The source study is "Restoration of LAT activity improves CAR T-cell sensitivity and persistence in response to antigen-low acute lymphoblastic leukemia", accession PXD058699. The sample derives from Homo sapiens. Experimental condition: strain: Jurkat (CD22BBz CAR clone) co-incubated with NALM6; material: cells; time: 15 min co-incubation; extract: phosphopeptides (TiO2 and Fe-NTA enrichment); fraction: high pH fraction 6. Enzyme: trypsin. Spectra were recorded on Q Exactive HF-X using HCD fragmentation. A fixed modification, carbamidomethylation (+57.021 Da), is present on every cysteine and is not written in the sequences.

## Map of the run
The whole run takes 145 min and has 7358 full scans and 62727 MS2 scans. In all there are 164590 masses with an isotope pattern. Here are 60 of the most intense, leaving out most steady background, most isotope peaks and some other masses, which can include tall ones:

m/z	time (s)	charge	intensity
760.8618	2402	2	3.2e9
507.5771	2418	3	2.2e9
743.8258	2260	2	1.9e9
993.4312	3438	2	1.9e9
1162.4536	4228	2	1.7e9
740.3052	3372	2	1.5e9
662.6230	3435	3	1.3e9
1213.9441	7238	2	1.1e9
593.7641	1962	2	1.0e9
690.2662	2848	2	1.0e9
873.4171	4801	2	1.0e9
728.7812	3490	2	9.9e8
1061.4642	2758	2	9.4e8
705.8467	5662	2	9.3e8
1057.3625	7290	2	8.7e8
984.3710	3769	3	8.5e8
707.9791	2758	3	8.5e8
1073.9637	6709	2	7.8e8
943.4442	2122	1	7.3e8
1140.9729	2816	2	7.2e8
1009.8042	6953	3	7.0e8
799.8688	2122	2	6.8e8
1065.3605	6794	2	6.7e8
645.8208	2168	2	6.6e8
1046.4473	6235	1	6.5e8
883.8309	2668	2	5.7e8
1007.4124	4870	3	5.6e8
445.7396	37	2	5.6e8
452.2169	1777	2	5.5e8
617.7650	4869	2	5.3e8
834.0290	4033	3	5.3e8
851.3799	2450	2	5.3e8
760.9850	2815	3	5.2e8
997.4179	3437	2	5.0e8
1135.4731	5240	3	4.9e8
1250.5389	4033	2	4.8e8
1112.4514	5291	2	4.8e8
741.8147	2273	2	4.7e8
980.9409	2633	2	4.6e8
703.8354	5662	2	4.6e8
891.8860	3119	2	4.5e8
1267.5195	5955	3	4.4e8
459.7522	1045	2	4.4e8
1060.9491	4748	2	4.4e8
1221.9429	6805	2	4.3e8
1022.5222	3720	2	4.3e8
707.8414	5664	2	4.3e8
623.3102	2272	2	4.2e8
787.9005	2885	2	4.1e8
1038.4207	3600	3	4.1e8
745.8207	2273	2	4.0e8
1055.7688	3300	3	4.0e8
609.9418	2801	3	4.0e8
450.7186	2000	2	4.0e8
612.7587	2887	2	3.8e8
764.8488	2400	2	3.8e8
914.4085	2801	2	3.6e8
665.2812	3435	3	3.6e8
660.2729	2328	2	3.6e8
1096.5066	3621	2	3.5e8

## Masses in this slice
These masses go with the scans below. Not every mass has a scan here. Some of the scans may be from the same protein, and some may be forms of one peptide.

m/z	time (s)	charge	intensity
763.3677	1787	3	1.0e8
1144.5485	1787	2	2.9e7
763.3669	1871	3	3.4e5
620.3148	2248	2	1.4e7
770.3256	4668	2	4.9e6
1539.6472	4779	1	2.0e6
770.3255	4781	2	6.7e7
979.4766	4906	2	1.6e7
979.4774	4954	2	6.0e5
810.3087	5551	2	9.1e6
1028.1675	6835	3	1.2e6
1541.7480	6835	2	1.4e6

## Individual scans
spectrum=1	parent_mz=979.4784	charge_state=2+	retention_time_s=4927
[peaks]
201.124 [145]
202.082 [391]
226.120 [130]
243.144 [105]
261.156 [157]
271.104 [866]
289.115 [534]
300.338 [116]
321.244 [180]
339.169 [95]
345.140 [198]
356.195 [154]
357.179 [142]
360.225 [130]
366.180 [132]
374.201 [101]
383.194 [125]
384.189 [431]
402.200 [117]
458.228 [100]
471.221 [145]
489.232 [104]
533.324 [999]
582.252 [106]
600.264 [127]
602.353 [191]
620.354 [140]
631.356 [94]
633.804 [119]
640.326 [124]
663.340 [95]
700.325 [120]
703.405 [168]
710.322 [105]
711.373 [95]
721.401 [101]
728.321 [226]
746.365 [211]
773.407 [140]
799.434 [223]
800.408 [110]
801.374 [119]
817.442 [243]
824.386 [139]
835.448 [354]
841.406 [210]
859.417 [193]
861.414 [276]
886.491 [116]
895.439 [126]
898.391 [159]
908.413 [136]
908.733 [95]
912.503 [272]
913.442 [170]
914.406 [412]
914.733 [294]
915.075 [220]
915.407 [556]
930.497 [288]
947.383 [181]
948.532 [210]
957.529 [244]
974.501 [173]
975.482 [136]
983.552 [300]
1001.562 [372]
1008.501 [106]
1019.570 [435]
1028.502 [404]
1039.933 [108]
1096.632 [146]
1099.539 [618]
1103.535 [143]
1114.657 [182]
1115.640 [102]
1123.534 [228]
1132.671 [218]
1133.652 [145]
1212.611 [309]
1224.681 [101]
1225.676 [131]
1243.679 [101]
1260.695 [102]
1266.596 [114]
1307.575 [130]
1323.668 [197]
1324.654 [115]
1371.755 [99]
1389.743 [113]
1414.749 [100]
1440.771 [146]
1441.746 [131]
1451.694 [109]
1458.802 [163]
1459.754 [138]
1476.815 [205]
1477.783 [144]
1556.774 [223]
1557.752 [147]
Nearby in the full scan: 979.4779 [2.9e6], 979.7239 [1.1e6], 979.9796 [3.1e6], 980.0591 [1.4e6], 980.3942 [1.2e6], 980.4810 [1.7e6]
Best hit: SNSLSEQLAINTS(+79.97)PDAVK(+4.03)
Confidence: 0.95
Other candidates: none
From: FK506-binding protein 15 (FKBP15, Q5T1M5)
Fragment ions:
321.244,y(3)
533.324,y(5)
700.325,y(6)
801.374,y(7)
915.407,y(8)
1028.502,y(9)
1099.539,y(10)
1212.611,y(11)
202.082,b(2)
289.115,b(3)
402.200,b(4)
489.232,b(5)
859.417,b(8)
602.353,y(6)-H3PO4
817.442,y(8)-H3PO4
898.391,y(8)-NH3
1001.562,y(10)-H3PO4
1114.657,y(11)-H3PO4
1323.668,y(12)-NH3
1371.755,y(13)-H3PO4
271.104,b(3)-H2O
384.189,b(4)-H2O
471.221,b(5)-H2O
600.264,b(6)-H2O
728.321,b(7)-H2O
841.406,b(8)-H2O
930.497,prec-H3PO4²⁺
201.124,internal-SL
345.140,internal-SEQ
383.194,internal-PDAV
458.228,internal-LSEQ

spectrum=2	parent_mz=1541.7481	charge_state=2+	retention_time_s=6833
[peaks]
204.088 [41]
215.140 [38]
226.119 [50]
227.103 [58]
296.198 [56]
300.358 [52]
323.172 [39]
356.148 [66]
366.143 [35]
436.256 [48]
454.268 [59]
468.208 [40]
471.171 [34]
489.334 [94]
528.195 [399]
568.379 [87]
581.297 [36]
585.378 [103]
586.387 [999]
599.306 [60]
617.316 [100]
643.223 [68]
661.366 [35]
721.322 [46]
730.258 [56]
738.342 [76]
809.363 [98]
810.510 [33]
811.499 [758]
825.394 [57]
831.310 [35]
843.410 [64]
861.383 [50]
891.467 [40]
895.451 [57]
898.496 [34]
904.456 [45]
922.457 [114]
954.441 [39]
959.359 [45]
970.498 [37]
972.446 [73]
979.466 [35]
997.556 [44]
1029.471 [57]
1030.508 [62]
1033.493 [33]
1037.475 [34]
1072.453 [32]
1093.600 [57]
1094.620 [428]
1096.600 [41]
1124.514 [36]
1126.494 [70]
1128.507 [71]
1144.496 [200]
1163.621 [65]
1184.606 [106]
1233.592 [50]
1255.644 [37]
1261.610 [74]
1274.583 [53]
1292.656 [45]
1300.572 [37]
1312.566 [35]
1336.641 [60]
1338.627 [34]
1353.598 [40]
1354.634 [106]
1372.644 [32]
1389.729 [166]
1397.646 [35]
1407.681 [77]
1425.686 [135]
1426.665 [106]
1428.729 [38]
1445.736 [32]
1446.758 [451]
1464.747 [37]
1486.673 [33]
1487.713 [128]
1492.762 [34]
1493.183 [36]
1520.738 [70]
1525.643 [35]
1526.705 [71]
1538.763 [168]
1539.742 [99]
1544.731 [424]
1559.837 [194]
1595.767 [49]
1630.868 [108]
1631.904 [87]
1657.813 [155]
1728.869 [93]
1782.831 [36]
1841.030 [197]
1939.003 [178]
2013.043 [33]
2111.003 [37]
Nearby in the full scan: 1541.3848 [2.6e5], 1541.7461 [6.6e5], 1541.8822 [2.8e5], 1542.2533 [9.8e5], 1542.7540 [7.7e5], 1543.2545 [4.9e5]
Best hit: LSLTSDPEEGDPLALGPES(+79.97)PGEPQPPQLK(+4.03)
Confidence: 0.99
Other candidates: none
From: FK506-binding protein 15 (FKBP15, Q5T1M5)
Fragment ions:
489.334,y(4)
586.387,y(5)
811.499,y(7)
997.556,y(9)
1094.620,y(10)
1261.610,y(11)
1487.713,y(13)
1544.731,y(14)
1657.813,y(15)
1728.869,y(16)
1939.003,y(18)
2111.003,y(20)
1233.592,y(23)²⁺
617.316,b(6)
843.410,b(8)
972.446,b(9)
1029.471,b(10)
1144.496,b(11)
1354.634,b(13)
1425.686,b(14)
1538.763,b(15)
1595.767,b(16)
1163.621,y(11)-H3PO4
1292.656,y(12)-H3PO4
1372.644,y(12)-H2O
1389.729,y(13)-H3PO4
1446.758,y(14)-H3PO4
1526.705,y(14)-H2O
1559.837,y(15)-H3PO4
1630.868,y(16)-H3PO4
1841.030,y(18)-H3PO4
2013.043,y(20)-H3PO4
1184.606,y(23)-H3PO4²⁺
296.198,b(3)-H2O
599.306,b(6)-H2O
825.394,b(8)-H2O
954.441,b(9)-H2O
1126.494,b(11)-H2O
1336.641,b(13)-H2O
1407.681,b(14)-H2O
1520.738,b(15)-H2O
1492.762,prec-H3PO4²⁺
215.140,internal-LT
226.119,internal-PQ
227.103,internal-PE
323.172,internal-PQP
356.148,internal-PEE
436.256,internal-PPQL
471.171,internal-DPEE
528.195,internal-PEEGD
661.366,internal-PQPPQL

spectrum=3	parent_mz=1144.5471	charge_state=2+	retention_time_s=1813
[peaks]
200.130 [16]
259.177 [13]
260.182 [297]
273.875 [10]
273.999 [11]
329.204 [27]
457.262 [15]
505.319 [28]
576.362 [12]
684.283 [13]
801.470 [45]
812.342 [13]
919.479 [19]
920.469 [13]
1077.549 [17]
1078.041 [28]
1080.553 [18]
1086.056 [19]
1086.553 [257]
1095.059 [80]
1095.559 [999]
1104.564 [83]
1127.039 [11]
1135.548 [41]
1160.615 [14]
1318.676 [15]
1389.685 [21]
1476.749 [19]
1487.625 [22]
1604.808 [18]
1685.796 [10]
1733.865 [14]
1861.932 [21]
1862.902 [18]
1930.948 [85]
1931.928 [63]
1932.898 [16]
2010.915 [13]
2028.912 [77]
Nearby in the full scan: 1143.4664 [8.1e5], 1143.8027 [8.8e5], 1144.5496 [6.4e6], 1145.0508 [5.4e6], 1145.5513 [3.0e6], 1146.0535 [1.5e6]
Best hit: R(+6.02)PS(+79.97)QEQSASASSGQPQAPLNR(+6.02)
Confidence: 0.99
Other candidates: none
From: FK506-binding protein 15 (FKBP15, Q5T1M5)
Fragment ions:
505.319,y(4)
576.362,y(5)
801.470,y(7)
1160.615,y(11)
1318.676,y(13)
1476.749,y(15)
1604.808,y(16)
1733.865,y(17)
2028.912,y(19)
260.182,b(2)
684.283,b(5)
812.342,b(6)
1487.625,b(14)
1930.948,y(19)-H3PO4
2010.915,y(19)-H2O
329.204,b(3)-H3PO4
457.262,b(4)-H3PO4
1685.796,b(17)-H3PO4
1095.559,prec-H3PO4²⁺
1135.548,prec-H2O²⁺

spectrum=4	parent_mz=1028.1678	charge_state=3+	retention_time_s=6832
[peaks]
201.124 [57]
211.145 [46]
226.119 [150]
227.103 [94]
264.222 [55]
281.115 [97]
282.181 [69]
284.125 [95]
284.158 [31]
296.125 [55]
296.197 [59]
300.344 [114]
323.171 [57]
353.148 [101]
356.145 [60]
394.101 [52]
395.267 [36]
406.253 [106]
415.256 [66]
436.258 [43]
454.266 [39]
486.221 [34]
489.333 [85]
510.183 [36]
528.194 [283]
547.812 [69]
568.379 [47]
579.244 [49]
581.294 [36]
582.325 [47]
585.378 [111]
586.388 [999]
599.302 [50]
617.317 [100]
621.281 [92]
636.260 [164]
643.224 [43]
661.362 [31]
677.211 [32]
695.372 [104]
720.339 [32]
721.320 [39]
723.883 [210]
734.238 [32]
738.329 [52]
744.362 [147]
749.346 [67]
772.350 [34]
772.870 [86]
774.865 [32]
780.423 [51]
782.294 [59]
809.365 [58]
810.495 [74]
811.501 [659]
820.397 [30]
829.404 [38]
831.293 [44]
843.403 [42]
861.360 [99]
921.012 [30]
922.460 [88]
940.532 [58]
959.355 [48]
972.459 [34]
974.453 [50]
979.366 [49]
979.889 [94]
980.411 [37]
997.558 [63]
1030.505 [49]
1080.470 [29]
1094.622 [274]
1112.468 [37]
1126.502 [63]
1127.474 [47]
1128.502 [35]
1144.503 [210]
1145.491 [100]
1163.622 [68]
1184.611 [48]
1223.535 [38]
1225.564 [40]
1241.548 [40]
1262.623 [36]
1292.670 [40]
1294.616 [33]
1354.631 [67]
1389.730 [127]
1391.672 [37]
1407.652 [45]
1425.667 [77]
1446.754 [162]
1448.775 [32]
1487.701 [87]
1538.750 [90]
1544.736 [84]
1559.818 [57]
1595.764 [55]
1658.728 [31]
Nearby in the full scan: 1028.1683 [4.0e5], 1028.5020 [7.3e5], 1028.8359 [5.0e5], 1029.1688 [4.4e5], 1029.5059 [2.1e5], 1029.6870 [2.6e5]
Same neutral mass as scan 2, at another charge and at about the same time. Recurring here: that scan's b(16), y(4), y(5), y(7), y(9), y(10), y(13) and y(14).
Best hit: LSLTSDPEEGDPLALGPES(+79.97)PGEPQPPQLK(+4.03)
Confidence: 0.99
Other candidates: none
From: FK506-binding protein 15 (FKBP15, Q5T1M5)
Fragment ions:
264.222,y(2)
489.333,y(4)
586.388,y(5)
811.501,y(7)
406.253,y(7)²⁺
940.532,y(8)
997.558,y(9)
1094.622,y(10)
547.812,y(10)²⁺
1487.701,y(13)
744.362,y(13)²⁺
1544.736,y(14)
772.870,y(14)²⁺
829.404,y(15)²⁺
201.124,b(2)
415.256,b(4)
617.317,b(6)
843.403,b(8)
972.459,b(9)
1144.503,b(11)
1241.548,b(12)
1354.631,b(13)
1425.667,b(14)
1538.750,b(15)
1595.764,b(16)
1163.622,y(11)-H3PO4
582.325,y(11)-H3PO4²⁺
1292.670,y(12)-H3PO4
1389.730,y(13)-H3PO4
695.372,y(13)-H3PO4²⁺
1446.754,y(14)-H3PO4
723.883,y(14)-H3PO4²⁺
1559.818,y(15)-H3PO4
780.423,y(15)-H3PO4²⁺
820.397,y(15)-H2O²⁺
921.012,y(18)-H3PO4²⁺
1184.611,y(23)-H3PO4²⁺
296.197,b(3)-H2O
599.302,b(6)-H2O
1126.502,b(11)-H2O
1223.535,b(12)-H2O
1407.652,b(14)-H2O
211.145,internal-PL
226.119,internal-PQ
227.103,internal-PE
282.181,internal-PLA
284.125,internal-GPE
323.171,internal-PQP
356.145,internal-PEE
394.101,internal-PES(+79.97)
395.267,internal-PLAL
436.258,internal-PPQL
528.194,internal-PEEGD

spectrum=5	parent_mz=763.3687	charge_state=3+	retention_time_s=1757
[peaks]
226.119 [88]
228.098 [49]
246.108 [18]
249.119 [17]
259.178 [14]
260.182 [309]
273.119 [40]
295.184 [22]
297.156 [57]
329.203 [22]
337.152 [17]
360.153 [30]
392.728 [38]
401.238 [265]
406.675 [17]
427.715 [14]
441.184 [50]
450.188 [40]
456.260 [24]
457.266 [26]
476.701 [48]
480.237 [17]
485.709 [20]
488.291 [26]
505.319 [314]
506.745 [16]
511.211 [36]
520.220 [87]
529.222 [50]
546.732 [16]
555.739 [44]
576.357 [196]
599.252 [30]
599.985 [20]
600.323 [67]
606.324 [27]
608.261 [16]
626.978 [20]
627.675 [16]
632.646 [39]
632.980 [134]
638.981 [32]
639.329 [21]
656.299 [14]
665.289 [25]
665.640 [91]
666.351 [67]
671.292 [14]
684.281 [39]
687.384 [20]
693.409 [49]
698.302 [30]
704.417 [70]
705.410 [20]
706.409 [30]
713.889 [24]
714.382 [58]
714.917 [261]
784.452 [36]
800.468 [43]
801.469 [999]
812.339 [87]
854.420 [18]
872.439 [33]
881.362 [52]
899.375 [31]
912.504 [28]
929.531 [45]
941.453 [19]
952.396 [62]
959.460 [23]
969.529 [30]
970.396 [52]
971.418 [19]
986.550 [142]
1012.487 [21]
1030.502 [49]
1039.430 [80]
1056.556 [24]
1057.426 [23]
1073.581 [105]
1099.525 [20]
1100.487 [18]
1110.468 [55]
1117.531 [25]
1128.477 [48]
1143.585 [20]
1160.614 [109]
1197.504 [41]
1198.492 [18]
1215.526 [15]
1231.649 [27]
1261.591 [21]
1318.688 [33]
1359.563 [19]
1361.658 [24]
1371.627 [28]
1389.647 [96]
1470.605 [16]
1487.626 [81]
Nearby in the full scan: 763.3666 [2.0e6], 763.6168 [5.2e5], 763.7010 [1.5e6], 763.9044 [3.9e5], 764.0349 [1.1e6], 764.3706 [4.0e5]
Same neutral mass as scan 3, in a different charge state. The peaks in common include scan 3's b(5), b(6), b(14), y(4), y(5), y(7), y(11) and y(13).
Best hit: R(+6.02)PS(+79.97)QEQSASASSGQPQAPLNR(+6.02)
Confidence: 0.99
Other candidates: none
From: FK506-binding protein 15 (FKBP15, Q5T1M5)
Fragment ions:
295.184,y(2)
505.319,y(4)
576.357,y(5)
704.417,y(6)
801.469,y(7)
401.238,y(7)²⁺
929.531,y(8)
986.550,y(9)
1073.581,y(10)
1160.614,y(11)
1231.649,y(12)
1318.688,y(13)
260.182,b(2)
684.281,b(5)
812.339,b(6)
406.675,b(6)²⁺
899.375,b(7)
450.188,b(7)²⁺
485.709,b(8)²⁺
529.222,b(9)²⁺
1128.477,b(10)
1215.526,b(11)
608.261,b(11)²⁺
1359.563,b(13)
1487.626,b(14)
488.291,y(4)-NH3
687.384,y(6)-NH3
784.452,y(7)-NH3
392.728,y(7)-NH3²⁺
912.504,y(8)-NH3
969.529,y(9)-NH3
1056.556,y(10)-NH3
1143.585,y(11)-NH3
329.203,b(3)-H3PO4
457.266,b(4)-H3PO4
881.362,b(7)-H2O
441.184,b(7)-H2O²⁺
872.439,b(8)-H3PO4
952.396,b(8)-H2O
476.701,b(8)-H2O²⁺
959.460,b(9)-H3PO4
1039.430,b(9)-H2O
480.237,b(9)-H3PO4²⁺
520.220,b(9)-H2O²⁺
1030.502,b(10)-H3PO4
1110.468,b(10)-H2O
555.739,b(10)-H2O²⁺
1117.531,b(11)-H3PO4
1197.504,b(11)-H2O
1198.492,b(11)-NH3
599.252,b(11)-H2O²⁺
1261.591,b(13)-H3PO4
1389.647,b(14)-H3PO4
1470.605,b(14)-NH3
1100.487,a(10)
226.119,internal-QP
228.098,internal-SAS-H2O
246.108,internal-SAS
273.119,internal-SGQ
297.156,internal-PQA
360.153,internal-SSGQ

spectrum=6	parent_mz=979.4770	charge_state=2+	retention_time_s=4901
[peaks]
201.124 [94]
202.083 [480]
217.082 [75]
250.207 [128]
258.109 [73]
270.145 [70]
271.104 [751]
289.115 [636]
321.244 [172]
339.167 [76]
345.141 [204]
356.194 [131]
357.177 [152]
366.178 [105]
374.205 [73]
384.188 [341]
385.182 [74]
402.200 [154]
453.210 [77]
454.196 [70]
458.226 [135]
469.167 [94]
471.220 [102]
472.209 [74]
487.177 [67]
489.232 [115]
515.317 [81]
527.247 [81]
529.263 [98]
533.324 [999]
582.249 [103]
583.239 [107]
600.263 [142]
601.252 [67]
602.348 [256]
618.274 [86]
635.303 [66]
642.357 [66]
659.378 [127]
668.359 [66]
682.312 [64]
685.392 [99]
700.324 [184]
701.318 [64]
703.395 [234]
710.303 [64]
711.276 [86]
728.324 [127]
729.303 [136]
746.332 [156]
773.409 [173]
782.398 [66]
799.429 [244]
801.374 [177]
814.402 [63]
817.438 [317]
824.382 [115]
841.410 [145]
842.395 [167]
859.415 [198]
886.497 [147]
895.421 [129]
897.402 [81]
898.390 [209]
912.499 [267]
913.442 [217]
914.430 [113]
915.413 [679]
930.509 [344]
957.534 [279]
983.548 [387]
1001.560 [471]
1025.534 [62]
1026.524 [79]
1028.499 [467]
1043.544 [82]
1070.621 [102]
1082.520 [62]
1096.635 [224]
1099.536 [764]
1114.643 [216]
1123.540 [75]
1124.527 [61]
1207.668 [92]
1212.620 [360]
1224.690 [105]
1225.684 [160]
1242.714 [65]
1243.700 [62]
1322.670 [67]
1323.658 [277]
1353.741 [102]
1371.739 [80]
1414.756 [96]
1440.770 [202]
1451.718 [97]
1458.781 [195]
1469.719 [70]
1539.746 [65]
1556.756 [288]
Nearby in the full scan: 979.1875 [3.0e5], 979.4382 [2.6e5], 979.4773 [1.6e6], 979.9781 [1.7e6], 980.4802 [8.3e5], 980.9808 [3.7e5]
Same precursor as scan 1 and at about the same time. The peaks in common include that scan's y(3), y(5), y(6), y(7), y(8), y(9), y(10) and y(11).
Best hit: SNSLSEQLAINTS(+79.97)PDAVK(+4.03)
Confidence: 0.99
Other candidates: none
From: FK506-binding protein 15 (FKBP15, Q5T1M5)
Fragment ions:
250.207,y(2)
321.244,y(3)
533.324,y(5)
700.324,y(6)
801.374,y(7)
915.413,y(8)
1028.499,y(9)
1099.536,y(10)
1212.620,y(11)
1469.719,y(13)
1556.756,y(14)
202.083,b(2)
289.115,b(3)
402.200,b(4)
489.232,b(5)
618.274,b(6)
746.332,b(7)
859.415,b(8)
1043.544,b(10)
515.317,y(5)-H2O
602.348,y(6)-H3PO4
682.312,y(6)-H2O
703.395,y(7)-H3PO4
817.438,y(8)-H3PO4
897.402,y(8)-H2O
898.390,y(8)-NH3
1001.560,y(10)-H3PO4
1114.643,y(11)-H3PO4
1322.670,y(12)-H2O
1323.658,y(12)-NH3
1371.739,y(13)-H3PO4
1451.718,y(13)-H2O
1458.781,y(14)-H3PO4
271.104,b(3)-H2O
384.188,b(4)-H2O
471.220,b(5)-H2O
472.209,b(5)-NH3
600.263,b(6)-H2O
601.252,b(6)-NH3
728.324,b(7)-H2O
729.303,b(7)-NH3
841.410,b(8)-H2O
842.395,b(8)-NH3
1025.534,b(10)-H2O
374.205,a(4)
201.124,internal-SL
217.082,internal-SE
258.109,internal-EQ
345.141,internal-SEQ
458.226,internal-LSEQ

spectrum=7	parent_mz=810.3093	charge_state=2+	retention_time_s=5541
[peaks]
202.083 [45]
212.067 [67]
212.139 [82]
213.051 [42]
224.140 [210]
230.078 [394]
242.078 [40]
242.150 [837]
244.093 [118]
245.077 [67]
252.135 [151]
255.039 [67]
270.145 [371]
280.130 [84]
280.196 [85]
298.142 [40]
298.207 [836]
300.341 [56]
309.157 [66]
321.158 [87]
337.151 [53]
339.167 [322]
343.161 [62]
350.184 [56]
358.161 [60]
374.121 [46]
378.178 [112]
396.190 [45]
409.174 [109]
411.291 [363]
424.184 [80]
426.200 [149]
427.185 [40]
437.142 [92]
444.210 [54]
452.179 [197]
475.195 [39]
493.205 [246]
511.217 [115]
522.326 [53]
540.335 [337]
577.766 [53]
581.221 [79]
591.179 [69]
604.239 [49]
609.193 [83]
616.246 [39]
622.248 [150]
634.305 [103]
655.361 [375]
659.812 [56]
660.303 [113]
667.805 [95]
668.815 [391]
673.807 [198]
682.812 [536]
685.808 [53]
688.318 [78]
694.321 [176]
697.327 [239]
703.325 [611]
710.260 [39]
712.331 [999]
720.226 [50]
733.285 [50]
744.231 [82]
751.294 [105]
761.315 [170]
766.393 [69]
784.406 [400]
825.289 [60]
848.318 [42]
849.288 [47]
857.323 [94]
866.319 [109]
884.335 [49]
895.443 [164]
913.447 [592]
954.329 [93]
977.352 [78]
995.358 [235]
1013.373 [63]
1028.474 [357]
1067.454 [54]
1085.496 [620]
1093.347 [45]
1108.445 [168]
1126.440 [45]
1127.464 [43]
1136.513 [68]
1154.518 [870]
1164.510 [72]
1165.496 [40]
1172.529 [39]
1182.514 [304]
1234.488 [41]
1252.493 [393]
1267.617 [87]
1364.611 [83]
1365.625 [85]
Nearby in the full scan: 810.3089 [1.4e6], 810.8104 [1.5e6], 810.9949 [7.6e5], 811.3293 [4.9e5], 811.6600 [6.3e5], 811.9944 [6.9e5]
Best hit: S(+79.97)SLS(+79.97)GDEEDELFK(+4.03)
Confidence: 0.70
Other candidates: SS(+79.97)LS(+79.97)GDEEDELFK(+4.03) 0.30
From: FK506-binding protein 15 (FKBP15, Q5T1M5)
Fragment ions (first sequence):
298.207,y(2)
411.291,y(3)
540.335,y(4)
655.361,y(5)
784.406,y(6)
913.447,y(7)
1028.474,y(8)
1085.496,y(9)
1252.493,y(10)
255.039,b(2)
280.196,y(2)-H2O
522.326,y(4)-H2O
766.393,y(6)-H2O
895.443,y(7)-H2O
1154.518,y(10)-H3PO4
1234.488,y(10)-H2O
577.766,y(10)-H3PO4²⁺
634.305,y(11)-H3PO4²⁺
270.145,b(3)-H3PO4
437.142,b(4)-H3PO4
609.193,b(6)-H3PO4
761.315,prec-H3PO4²⁺
358.161,internal-DEL
374.121,internal-DEE

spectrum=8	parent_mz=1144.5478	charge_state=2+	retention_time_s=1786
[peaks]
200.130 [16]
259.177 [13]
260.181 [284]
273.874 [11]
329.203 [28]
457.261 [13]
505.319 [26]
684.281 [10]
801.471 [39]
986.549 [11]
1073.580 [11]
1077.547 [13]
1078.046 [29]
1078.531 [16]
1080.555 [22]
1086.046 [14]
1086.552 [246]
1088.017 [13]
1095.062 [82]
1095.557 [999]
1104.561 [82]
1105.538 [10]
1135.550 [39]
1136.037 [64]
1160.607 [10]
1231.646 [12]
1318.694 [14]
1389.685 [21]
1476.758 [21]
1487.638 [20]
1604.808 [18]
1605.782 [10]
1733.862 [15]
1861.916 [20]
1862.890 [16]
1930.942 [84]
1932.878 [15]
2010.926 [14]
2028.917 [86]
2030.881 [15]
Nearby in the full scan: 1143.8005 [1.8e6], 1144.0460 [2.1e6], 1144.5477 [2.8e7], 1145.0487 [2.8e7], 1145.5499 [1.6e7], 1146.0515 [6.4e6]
Same precursor as scan 3 and at about the same time. Recurring here: that scan's y(4), y(7), y(11), y(13), y(15), y(16), y(17) and y(19).
Best hit: R(+6.02)PS(+79.97)QEQSASASSGQPQAPLNR(+6.02)
Confidence: 0.98
Other candidates: none
From: FK506-binding protein 15 (FKBP15, Q5T1M5)
Fragment ions:
505.319,y(4)
801.471,y(7)
986.549,y(9)
1073.580,y(10)
1160.607,y(11)
1231.646,y(12)
1318.694,y(13)
1476.758,y(15)
1604.808,y(16)
1733.862,y(17)
1861.916,y(18)
2028.917,y(19)
260.181,b(2)
684.281,b(5)
1487.638,b(14)
1930.942,y(19)-H3PO4
2010.926,y(19)-H2O
329.203,b(3)-H3PO4
457.261,b(4)-H3PO4
1095.557,prec-H3PO4²⁺
1135.550,prec-H2O²⁺
1136.037,prec-NH3²⁺

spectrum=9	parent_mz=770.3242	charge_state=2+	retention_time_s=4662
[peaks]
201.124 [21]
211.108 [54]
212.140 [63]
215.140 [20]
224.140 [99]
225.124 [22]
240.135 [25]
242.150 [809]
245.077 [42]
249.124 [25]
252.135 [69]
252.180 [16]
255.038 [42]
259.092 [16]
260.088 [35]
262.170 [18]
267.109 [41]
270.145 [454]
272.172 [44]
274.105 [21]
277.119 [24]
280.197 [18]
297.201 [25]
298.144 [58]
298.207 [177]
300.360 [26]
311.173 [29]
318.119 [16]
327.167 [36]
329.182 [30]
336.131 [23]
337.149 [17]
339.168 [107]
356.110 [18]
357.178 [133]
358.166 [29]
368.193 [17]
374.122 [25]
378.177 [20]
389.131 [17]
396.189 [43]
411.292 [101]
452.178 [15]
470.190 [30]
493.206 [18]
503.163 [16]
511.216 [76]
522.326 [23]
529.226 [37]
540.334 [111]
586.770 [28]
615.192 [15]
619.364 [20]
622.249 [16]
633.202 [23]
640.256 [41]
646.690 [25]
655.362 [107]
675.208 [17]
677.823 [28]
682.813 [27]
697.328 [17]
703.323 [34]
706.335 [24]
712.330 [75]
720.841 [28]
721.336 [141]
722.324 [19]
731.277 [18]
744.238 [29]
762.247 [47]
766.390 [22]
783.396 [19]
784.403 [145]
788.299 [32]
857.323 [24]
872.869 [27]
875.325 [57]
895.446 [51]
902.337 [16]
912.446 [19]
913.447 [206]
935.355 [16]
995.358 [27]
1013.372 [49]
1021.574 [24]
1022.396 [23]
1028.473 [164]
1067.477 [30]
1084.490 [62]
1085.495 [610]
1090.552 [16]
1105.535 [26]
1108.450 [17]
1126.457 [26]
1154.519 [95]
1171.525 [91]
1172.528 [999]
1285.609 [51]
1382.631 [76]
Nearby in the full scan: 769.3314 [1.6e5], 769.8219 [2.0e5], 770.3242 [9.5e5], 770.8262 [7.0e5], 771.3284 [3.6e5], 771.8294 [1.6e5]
Best hit: SS(+79.97)LSGDEEDELFK(+4.03)
Confidence: 0.85
Other candidates: S(+79.97)SLSGDEEDELFK(+4.03) 0.10
From: FK506-binding protein 15 (FKBP15, Q5T1M5)
Fragment ions (first sequence):
298.207,y(2)
411.292,y(3)
540.334,y(4)
655.362,y(5)
784.403,y(6)
913.447,y(7)
1028.473,y(8)
1085.495,y(9)
1172.528,y(10)
586.770,y(10)²⁺
1285.609,y(11)
255.038,b(2)
280.197,y(2)-H2O
522.326,y(4)-H2O
766.390,y(6)-H2O
1067.477,y(9)-H2O
1154.519,y(10)-H2O
677.823,y(12)-H3PO4²⁺
270.145,b(3)-H3PO4
357.178,b(4)-H3PO4
529.226,b(6)-H3PO4
902.337,b(9)-H3PO4
721.336,prec-H3PO4²⁺
201.124,internal-LS
245.077,internal-DE
259.092,internal-EE
260.088,internal-SGD
356.110,internal-DEE-H2O
374.122,internal-DEE
389.131,internal-SGDE
503.163,internal-EEDE

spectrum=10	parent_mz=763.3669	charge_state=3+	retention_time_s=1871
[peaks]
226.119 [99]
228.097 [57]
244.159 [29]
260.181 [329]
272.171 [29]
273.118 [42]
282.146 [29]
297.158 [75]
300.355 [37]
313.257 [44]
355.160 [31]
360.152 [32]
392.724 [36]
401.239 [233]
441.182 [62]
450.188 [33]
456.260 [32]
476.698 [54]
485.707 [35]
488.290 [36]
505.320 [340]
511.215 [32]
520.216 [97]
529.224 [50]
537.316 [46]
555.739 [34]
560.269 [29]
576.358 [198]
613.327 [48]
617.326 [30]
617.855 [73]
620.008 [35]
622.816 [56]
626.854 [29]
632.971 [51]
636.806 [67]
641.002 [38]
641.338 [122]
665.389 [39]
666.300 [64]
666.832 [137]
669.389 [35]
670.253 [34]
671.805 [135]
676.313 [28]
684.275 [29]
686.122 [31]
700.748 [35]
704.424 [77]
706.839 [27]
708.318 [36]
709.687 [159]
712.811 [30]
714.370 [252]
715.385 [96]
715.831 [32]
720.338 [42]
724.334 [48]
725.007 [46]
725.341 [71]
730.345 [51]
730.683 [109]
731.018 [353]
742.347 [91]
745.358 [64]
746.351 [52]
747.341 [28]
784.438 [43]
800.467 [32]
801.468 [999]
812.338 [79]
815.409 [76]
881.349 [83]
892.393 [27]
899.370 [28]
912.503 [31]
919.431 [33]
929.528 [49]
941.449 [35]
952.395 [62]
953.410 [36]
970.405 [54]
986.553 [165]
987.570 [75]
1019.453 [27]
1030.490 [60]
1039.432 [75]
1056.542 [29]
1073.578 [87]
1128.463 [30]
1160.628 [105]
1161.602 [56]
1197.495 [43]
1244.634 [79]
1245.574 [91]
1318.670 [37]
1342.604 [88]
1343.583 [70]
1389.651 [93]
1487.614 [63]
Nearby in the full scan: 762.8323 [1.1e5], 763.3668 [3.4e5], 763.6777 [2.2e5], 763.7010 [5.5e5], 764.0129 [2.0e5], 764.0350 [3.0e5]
The same neutral mass as scan 3, in a different charge state. The peaks in common include scan 3's b(5), b(6), b(14), y(4), y(5), y(7), y(11) and y(13).
Best hit: R(+6.02)PS(+79.97)QEQSASASSGQPQAPLNR(+6.02)
Confidence: 0.99
Other candidates: none
From: FK506-binding protein 15 (FKBP15, Q5T1M5)
Fragment ions:
505.320,y(4)
576.358,y(5)
704.424,y(6)
801.468,y(7)
401.239,y(7)²⁺
929.528,y(8)
986.553,y(9)
1073.578,y(10)
1160.628,y(11)
1318.670,y(13)
260.181,b(2)
684.275,b(5)
812.338,b(6)
899.370,b(7)
450.188,b(7)²⁺
970.405,b(8)
485.707,b(8)²⁺
529.224,b(9)²⁺
1128.463,b(10)
1487.614,b(14)
892.393,b(17)²⁺
488.290,y(4)-NH3
784.438,y(7)-NH3
392.724,y(7)-NH3²⁺
912.503,y(8)-NH3
1056.542,y(10)-NH3
714.370,b(6)-H3PO4
881.349,b(7)-H2O
441.182,b(7)-H2O²⁺
952.395,b(8)-H2O
476.698,b(8)-H2O²⁺
1039.432,b(9)-H2O
520.216,b(9)-H2O²⁺
1030.490,b(10)-H3PO4
555.739,b(10)-H2O²⁺
1197.495,b(11)-H2O
1389.651,b(14)-H3PO4
226.119,internal-QP
273.118,internal-SGQ
297.158,internal-PQA
360.152,internal-SSGQ

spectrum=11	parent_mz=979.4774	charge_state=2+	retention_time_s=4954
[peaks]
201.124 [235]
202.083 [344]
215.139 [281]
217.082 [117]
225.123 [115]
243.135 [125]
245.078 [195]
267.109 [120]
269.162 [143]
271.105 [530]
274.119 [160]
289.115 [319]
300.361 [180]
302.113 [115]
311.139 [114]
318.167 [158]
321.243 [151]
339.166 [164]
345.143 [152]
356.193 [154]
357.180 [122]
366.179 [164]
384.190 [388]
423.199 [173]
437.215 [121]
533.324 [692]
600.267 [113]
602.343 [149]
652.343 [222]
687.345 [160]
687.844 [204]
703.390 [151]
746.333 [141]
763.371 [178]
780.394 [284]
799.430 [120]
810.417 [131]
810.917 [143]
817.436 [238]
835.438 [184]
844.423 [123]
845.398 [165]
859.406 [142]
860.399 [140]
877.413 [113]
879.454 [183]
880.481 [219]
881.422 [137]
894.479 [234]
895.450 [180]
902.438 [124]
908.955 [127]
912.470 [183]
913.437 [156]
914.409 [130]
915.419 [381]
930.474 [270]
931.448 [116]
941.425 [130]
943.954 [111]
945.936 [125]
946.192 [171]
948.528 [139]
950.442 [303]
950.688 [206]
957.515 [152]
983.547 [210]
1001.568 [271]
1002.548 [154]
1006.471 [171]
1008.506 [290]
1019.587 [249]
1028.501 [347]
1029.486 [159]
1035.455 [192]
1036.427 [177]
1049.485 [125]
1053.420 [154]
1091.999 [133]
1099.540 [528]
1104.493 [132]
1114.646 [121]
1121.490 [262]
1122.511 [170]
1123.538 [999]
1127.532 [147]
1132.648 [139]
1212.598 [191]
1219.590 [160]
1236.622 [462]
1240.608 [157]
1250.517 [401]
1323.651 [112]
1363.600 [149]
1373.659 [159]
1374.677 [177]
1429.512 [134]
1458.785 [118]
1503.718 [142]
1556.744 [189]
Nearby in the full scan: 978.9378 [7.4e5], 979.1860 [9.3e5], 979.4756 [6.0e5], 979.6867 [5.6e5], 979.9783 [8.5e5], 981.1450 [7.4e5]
Same precursor as scan 6. Shared peaks include that scan's b(8), y(3), y(5), y(8), y(9), y(10), y(11) and y(14).
Best hit: SNSLSEQLAINTS(+79.97)PDAVK(+4.03)
Confidence: 0.98
Other candidates: none
From: FK506-binding protein 15 (FKBP15, Q5T1M5)
Fragment ions:
321.243,y(3)
533.324,y(5)
915.419,y(8)
1028.501,y(9)
1099.540,y(10)
1212.598,y(11)
1556.744,y(14)
202.083,b(2)
289.115,b(3)
746.333,b(7)
859.406,b(8)
602.343,y(6)-H3PO4
703.390,y(7)-H3PO4
817.436,y(8)-H3PO4
1001.568,y(10)-H3PO4
1114.646,y(11)-H3PO4
1323.651,y(12)-NH3
1458.785,y(14)-H3PO4
271.105,b(3)-H2O
384.190,b(4)-H2O
600.267,b(6)-H2O
913.437,b(9)-NH3
1240.608,b(12)-H2O
930.474,prec-H3PO4²⁺
345.143,internal-SEQ

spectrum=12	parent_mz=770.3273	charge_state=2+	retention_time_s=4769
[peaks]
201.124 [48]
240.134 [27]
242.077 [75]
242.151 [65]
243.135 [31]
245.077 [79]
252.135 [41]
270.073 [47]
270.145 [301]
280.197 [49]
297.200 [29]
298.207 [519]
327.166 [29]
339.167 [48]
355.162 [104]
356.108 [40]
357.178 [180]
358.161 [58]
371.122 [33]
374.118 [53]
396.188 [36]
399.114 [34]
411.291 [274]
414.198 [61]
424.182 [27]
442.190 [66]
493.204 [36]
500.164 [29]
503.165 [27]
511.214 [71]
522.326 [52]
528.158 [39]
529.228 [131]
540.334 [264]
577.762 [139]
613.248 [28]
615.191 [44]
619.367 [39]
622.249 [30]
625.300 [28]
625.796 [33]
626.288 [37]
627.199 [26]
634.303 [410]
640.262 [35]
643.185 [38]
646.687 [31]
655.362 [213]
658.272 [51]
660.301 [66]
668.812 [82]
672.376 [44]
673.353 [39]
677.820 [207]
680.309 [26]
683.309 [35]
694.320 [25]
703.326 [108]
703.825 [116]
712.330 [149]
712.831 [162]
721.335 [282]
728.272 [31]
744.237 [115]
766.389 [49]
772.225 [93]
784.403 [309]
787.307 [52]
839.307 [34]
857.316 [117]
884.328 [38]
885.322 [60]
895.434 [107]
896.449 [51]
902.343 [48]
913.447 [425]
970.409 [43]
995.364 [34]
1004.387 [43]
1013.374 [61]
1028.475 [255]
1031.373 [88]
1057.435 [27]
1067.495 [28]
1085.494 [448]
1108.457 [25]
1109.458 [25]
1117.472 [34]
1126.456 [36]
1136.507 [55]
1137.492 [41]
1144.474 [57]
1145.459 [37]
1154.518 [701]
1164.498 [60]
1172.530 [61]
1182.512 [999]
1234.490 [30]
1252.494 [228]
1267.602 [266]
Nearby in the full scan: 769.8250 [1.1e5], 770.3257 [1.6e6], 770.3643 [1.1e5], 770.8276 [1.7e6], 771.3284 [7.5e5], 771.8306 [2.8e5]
The same precursor as scan 9, but 2 min later. A modification may sit on another residue here, which would move the fragments between the two sites. Recurring here: that scan's y(2), y(3), y(4), y(5), y(6), y(7), y(8) and y(9).
Best hit: SSLS(+79.97)GDEEDELFK(+4.03)
Confidence: 0.99
Other candidates: none
From: FK506-binding protein 15 (FKBP15, Q5T1M5)
Fragment ions:
298.207,y(2)
411.291,y(3)
540.334,y(4)
655.362,y(5)
784.403,y(6)
913.447,y(7)
1028.475,y(8)
1085.494,y(9)
1252.494,y(10)
627.199,b(6)
280.197,y(2)-H2O
522.326,y(4)-H2O
766.389,y(6)-H2O
895.434,y(7)-H2O
1154.518,y(10)-H3PO4
1234.490,y(10)-H2O
577.762,y(10)-H3PO4²⁺
1267.602,y(11)-H3PO4
634.303,y(11)-H3PO4²⁺
677.820,y(12)-H3PO4²⁺
270.145,b(3)-H2O
357.178,b(4)-H3PO4
414.198,b(5)-H3PO4
529.228,b(6)-H3PO4
658.272,b(7)-H3PO4
787.307,b(8)-H3PO4
902.343,b(9)-H3PO4
1031.373,b(10)-H3PO4
1144.474,b(11)-H3PO4
721.335,prec-H3PO4²⁺
201.124,internal-SL
243.135,internal-EL
245.077,internal-DE
356.108,internal-DEE-H2O
358.161,internal-DEL
374.118,internal-DEE
503.165,internal-EEDE

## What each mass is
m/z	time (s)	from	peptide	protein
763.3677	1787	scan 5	R(+6.02)PS(+79.97)QEQSASASSGQPQAPLNR(+6.02)	FKBP15
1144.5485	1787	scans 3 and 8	R(+6.02)PS(+79.97)QEQSASASSGQPQAPLNR(+6.02)	FKBP15
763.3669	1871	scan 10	R(+6.02)PS(+79.97)QEQSASASSGQPQAPLNR(+6.02)	FKBP15
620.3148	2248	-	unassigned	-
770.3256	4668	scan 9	SS(+79.97)LSGDEEDELFK(+4.03) (site uncertain)	FKBP15
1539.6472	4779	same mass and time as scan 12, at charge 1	SSLS(+79.97)GDEEDELFK(+4.03)	FKBP15
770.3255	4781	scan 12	SSLS(+79.97)GDEEDELFK(+4.03)	FKBP15
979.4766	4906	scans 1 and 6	SNSLSEQLAINTS(+79.97)PDAVK(+4.03)	FKBP15
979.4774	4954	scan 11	SNSLSEQLAINTS(+79.97)PDAVK(+4.03)	FKBP15
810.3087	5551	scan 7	S(+79.97)SLS(+79.97)GDEEDELFK(+4.03) (site uncertain)	FKBP15
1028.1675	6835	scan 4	LSLTSDPEEGDPLALGPES(+79.97)PGEPQPPQLK(+4.03)	FKBP15
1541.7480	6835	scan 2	LSLTSDPEEGDPLALGPES(+79.97)PGEPQPPQLK(+4.03)	FKBP15

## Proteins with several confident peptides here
- Scans 1, 2, 3, 4, 5, 6, 7, 8, 9, 10, 11 and 12: 4 peptides of FK506-binding protein 15 (FKBP15, Q5T1M5). These scans cover residues 344-361, 954-974, 1096-1124 and 1161-1173 of its 1219 residues.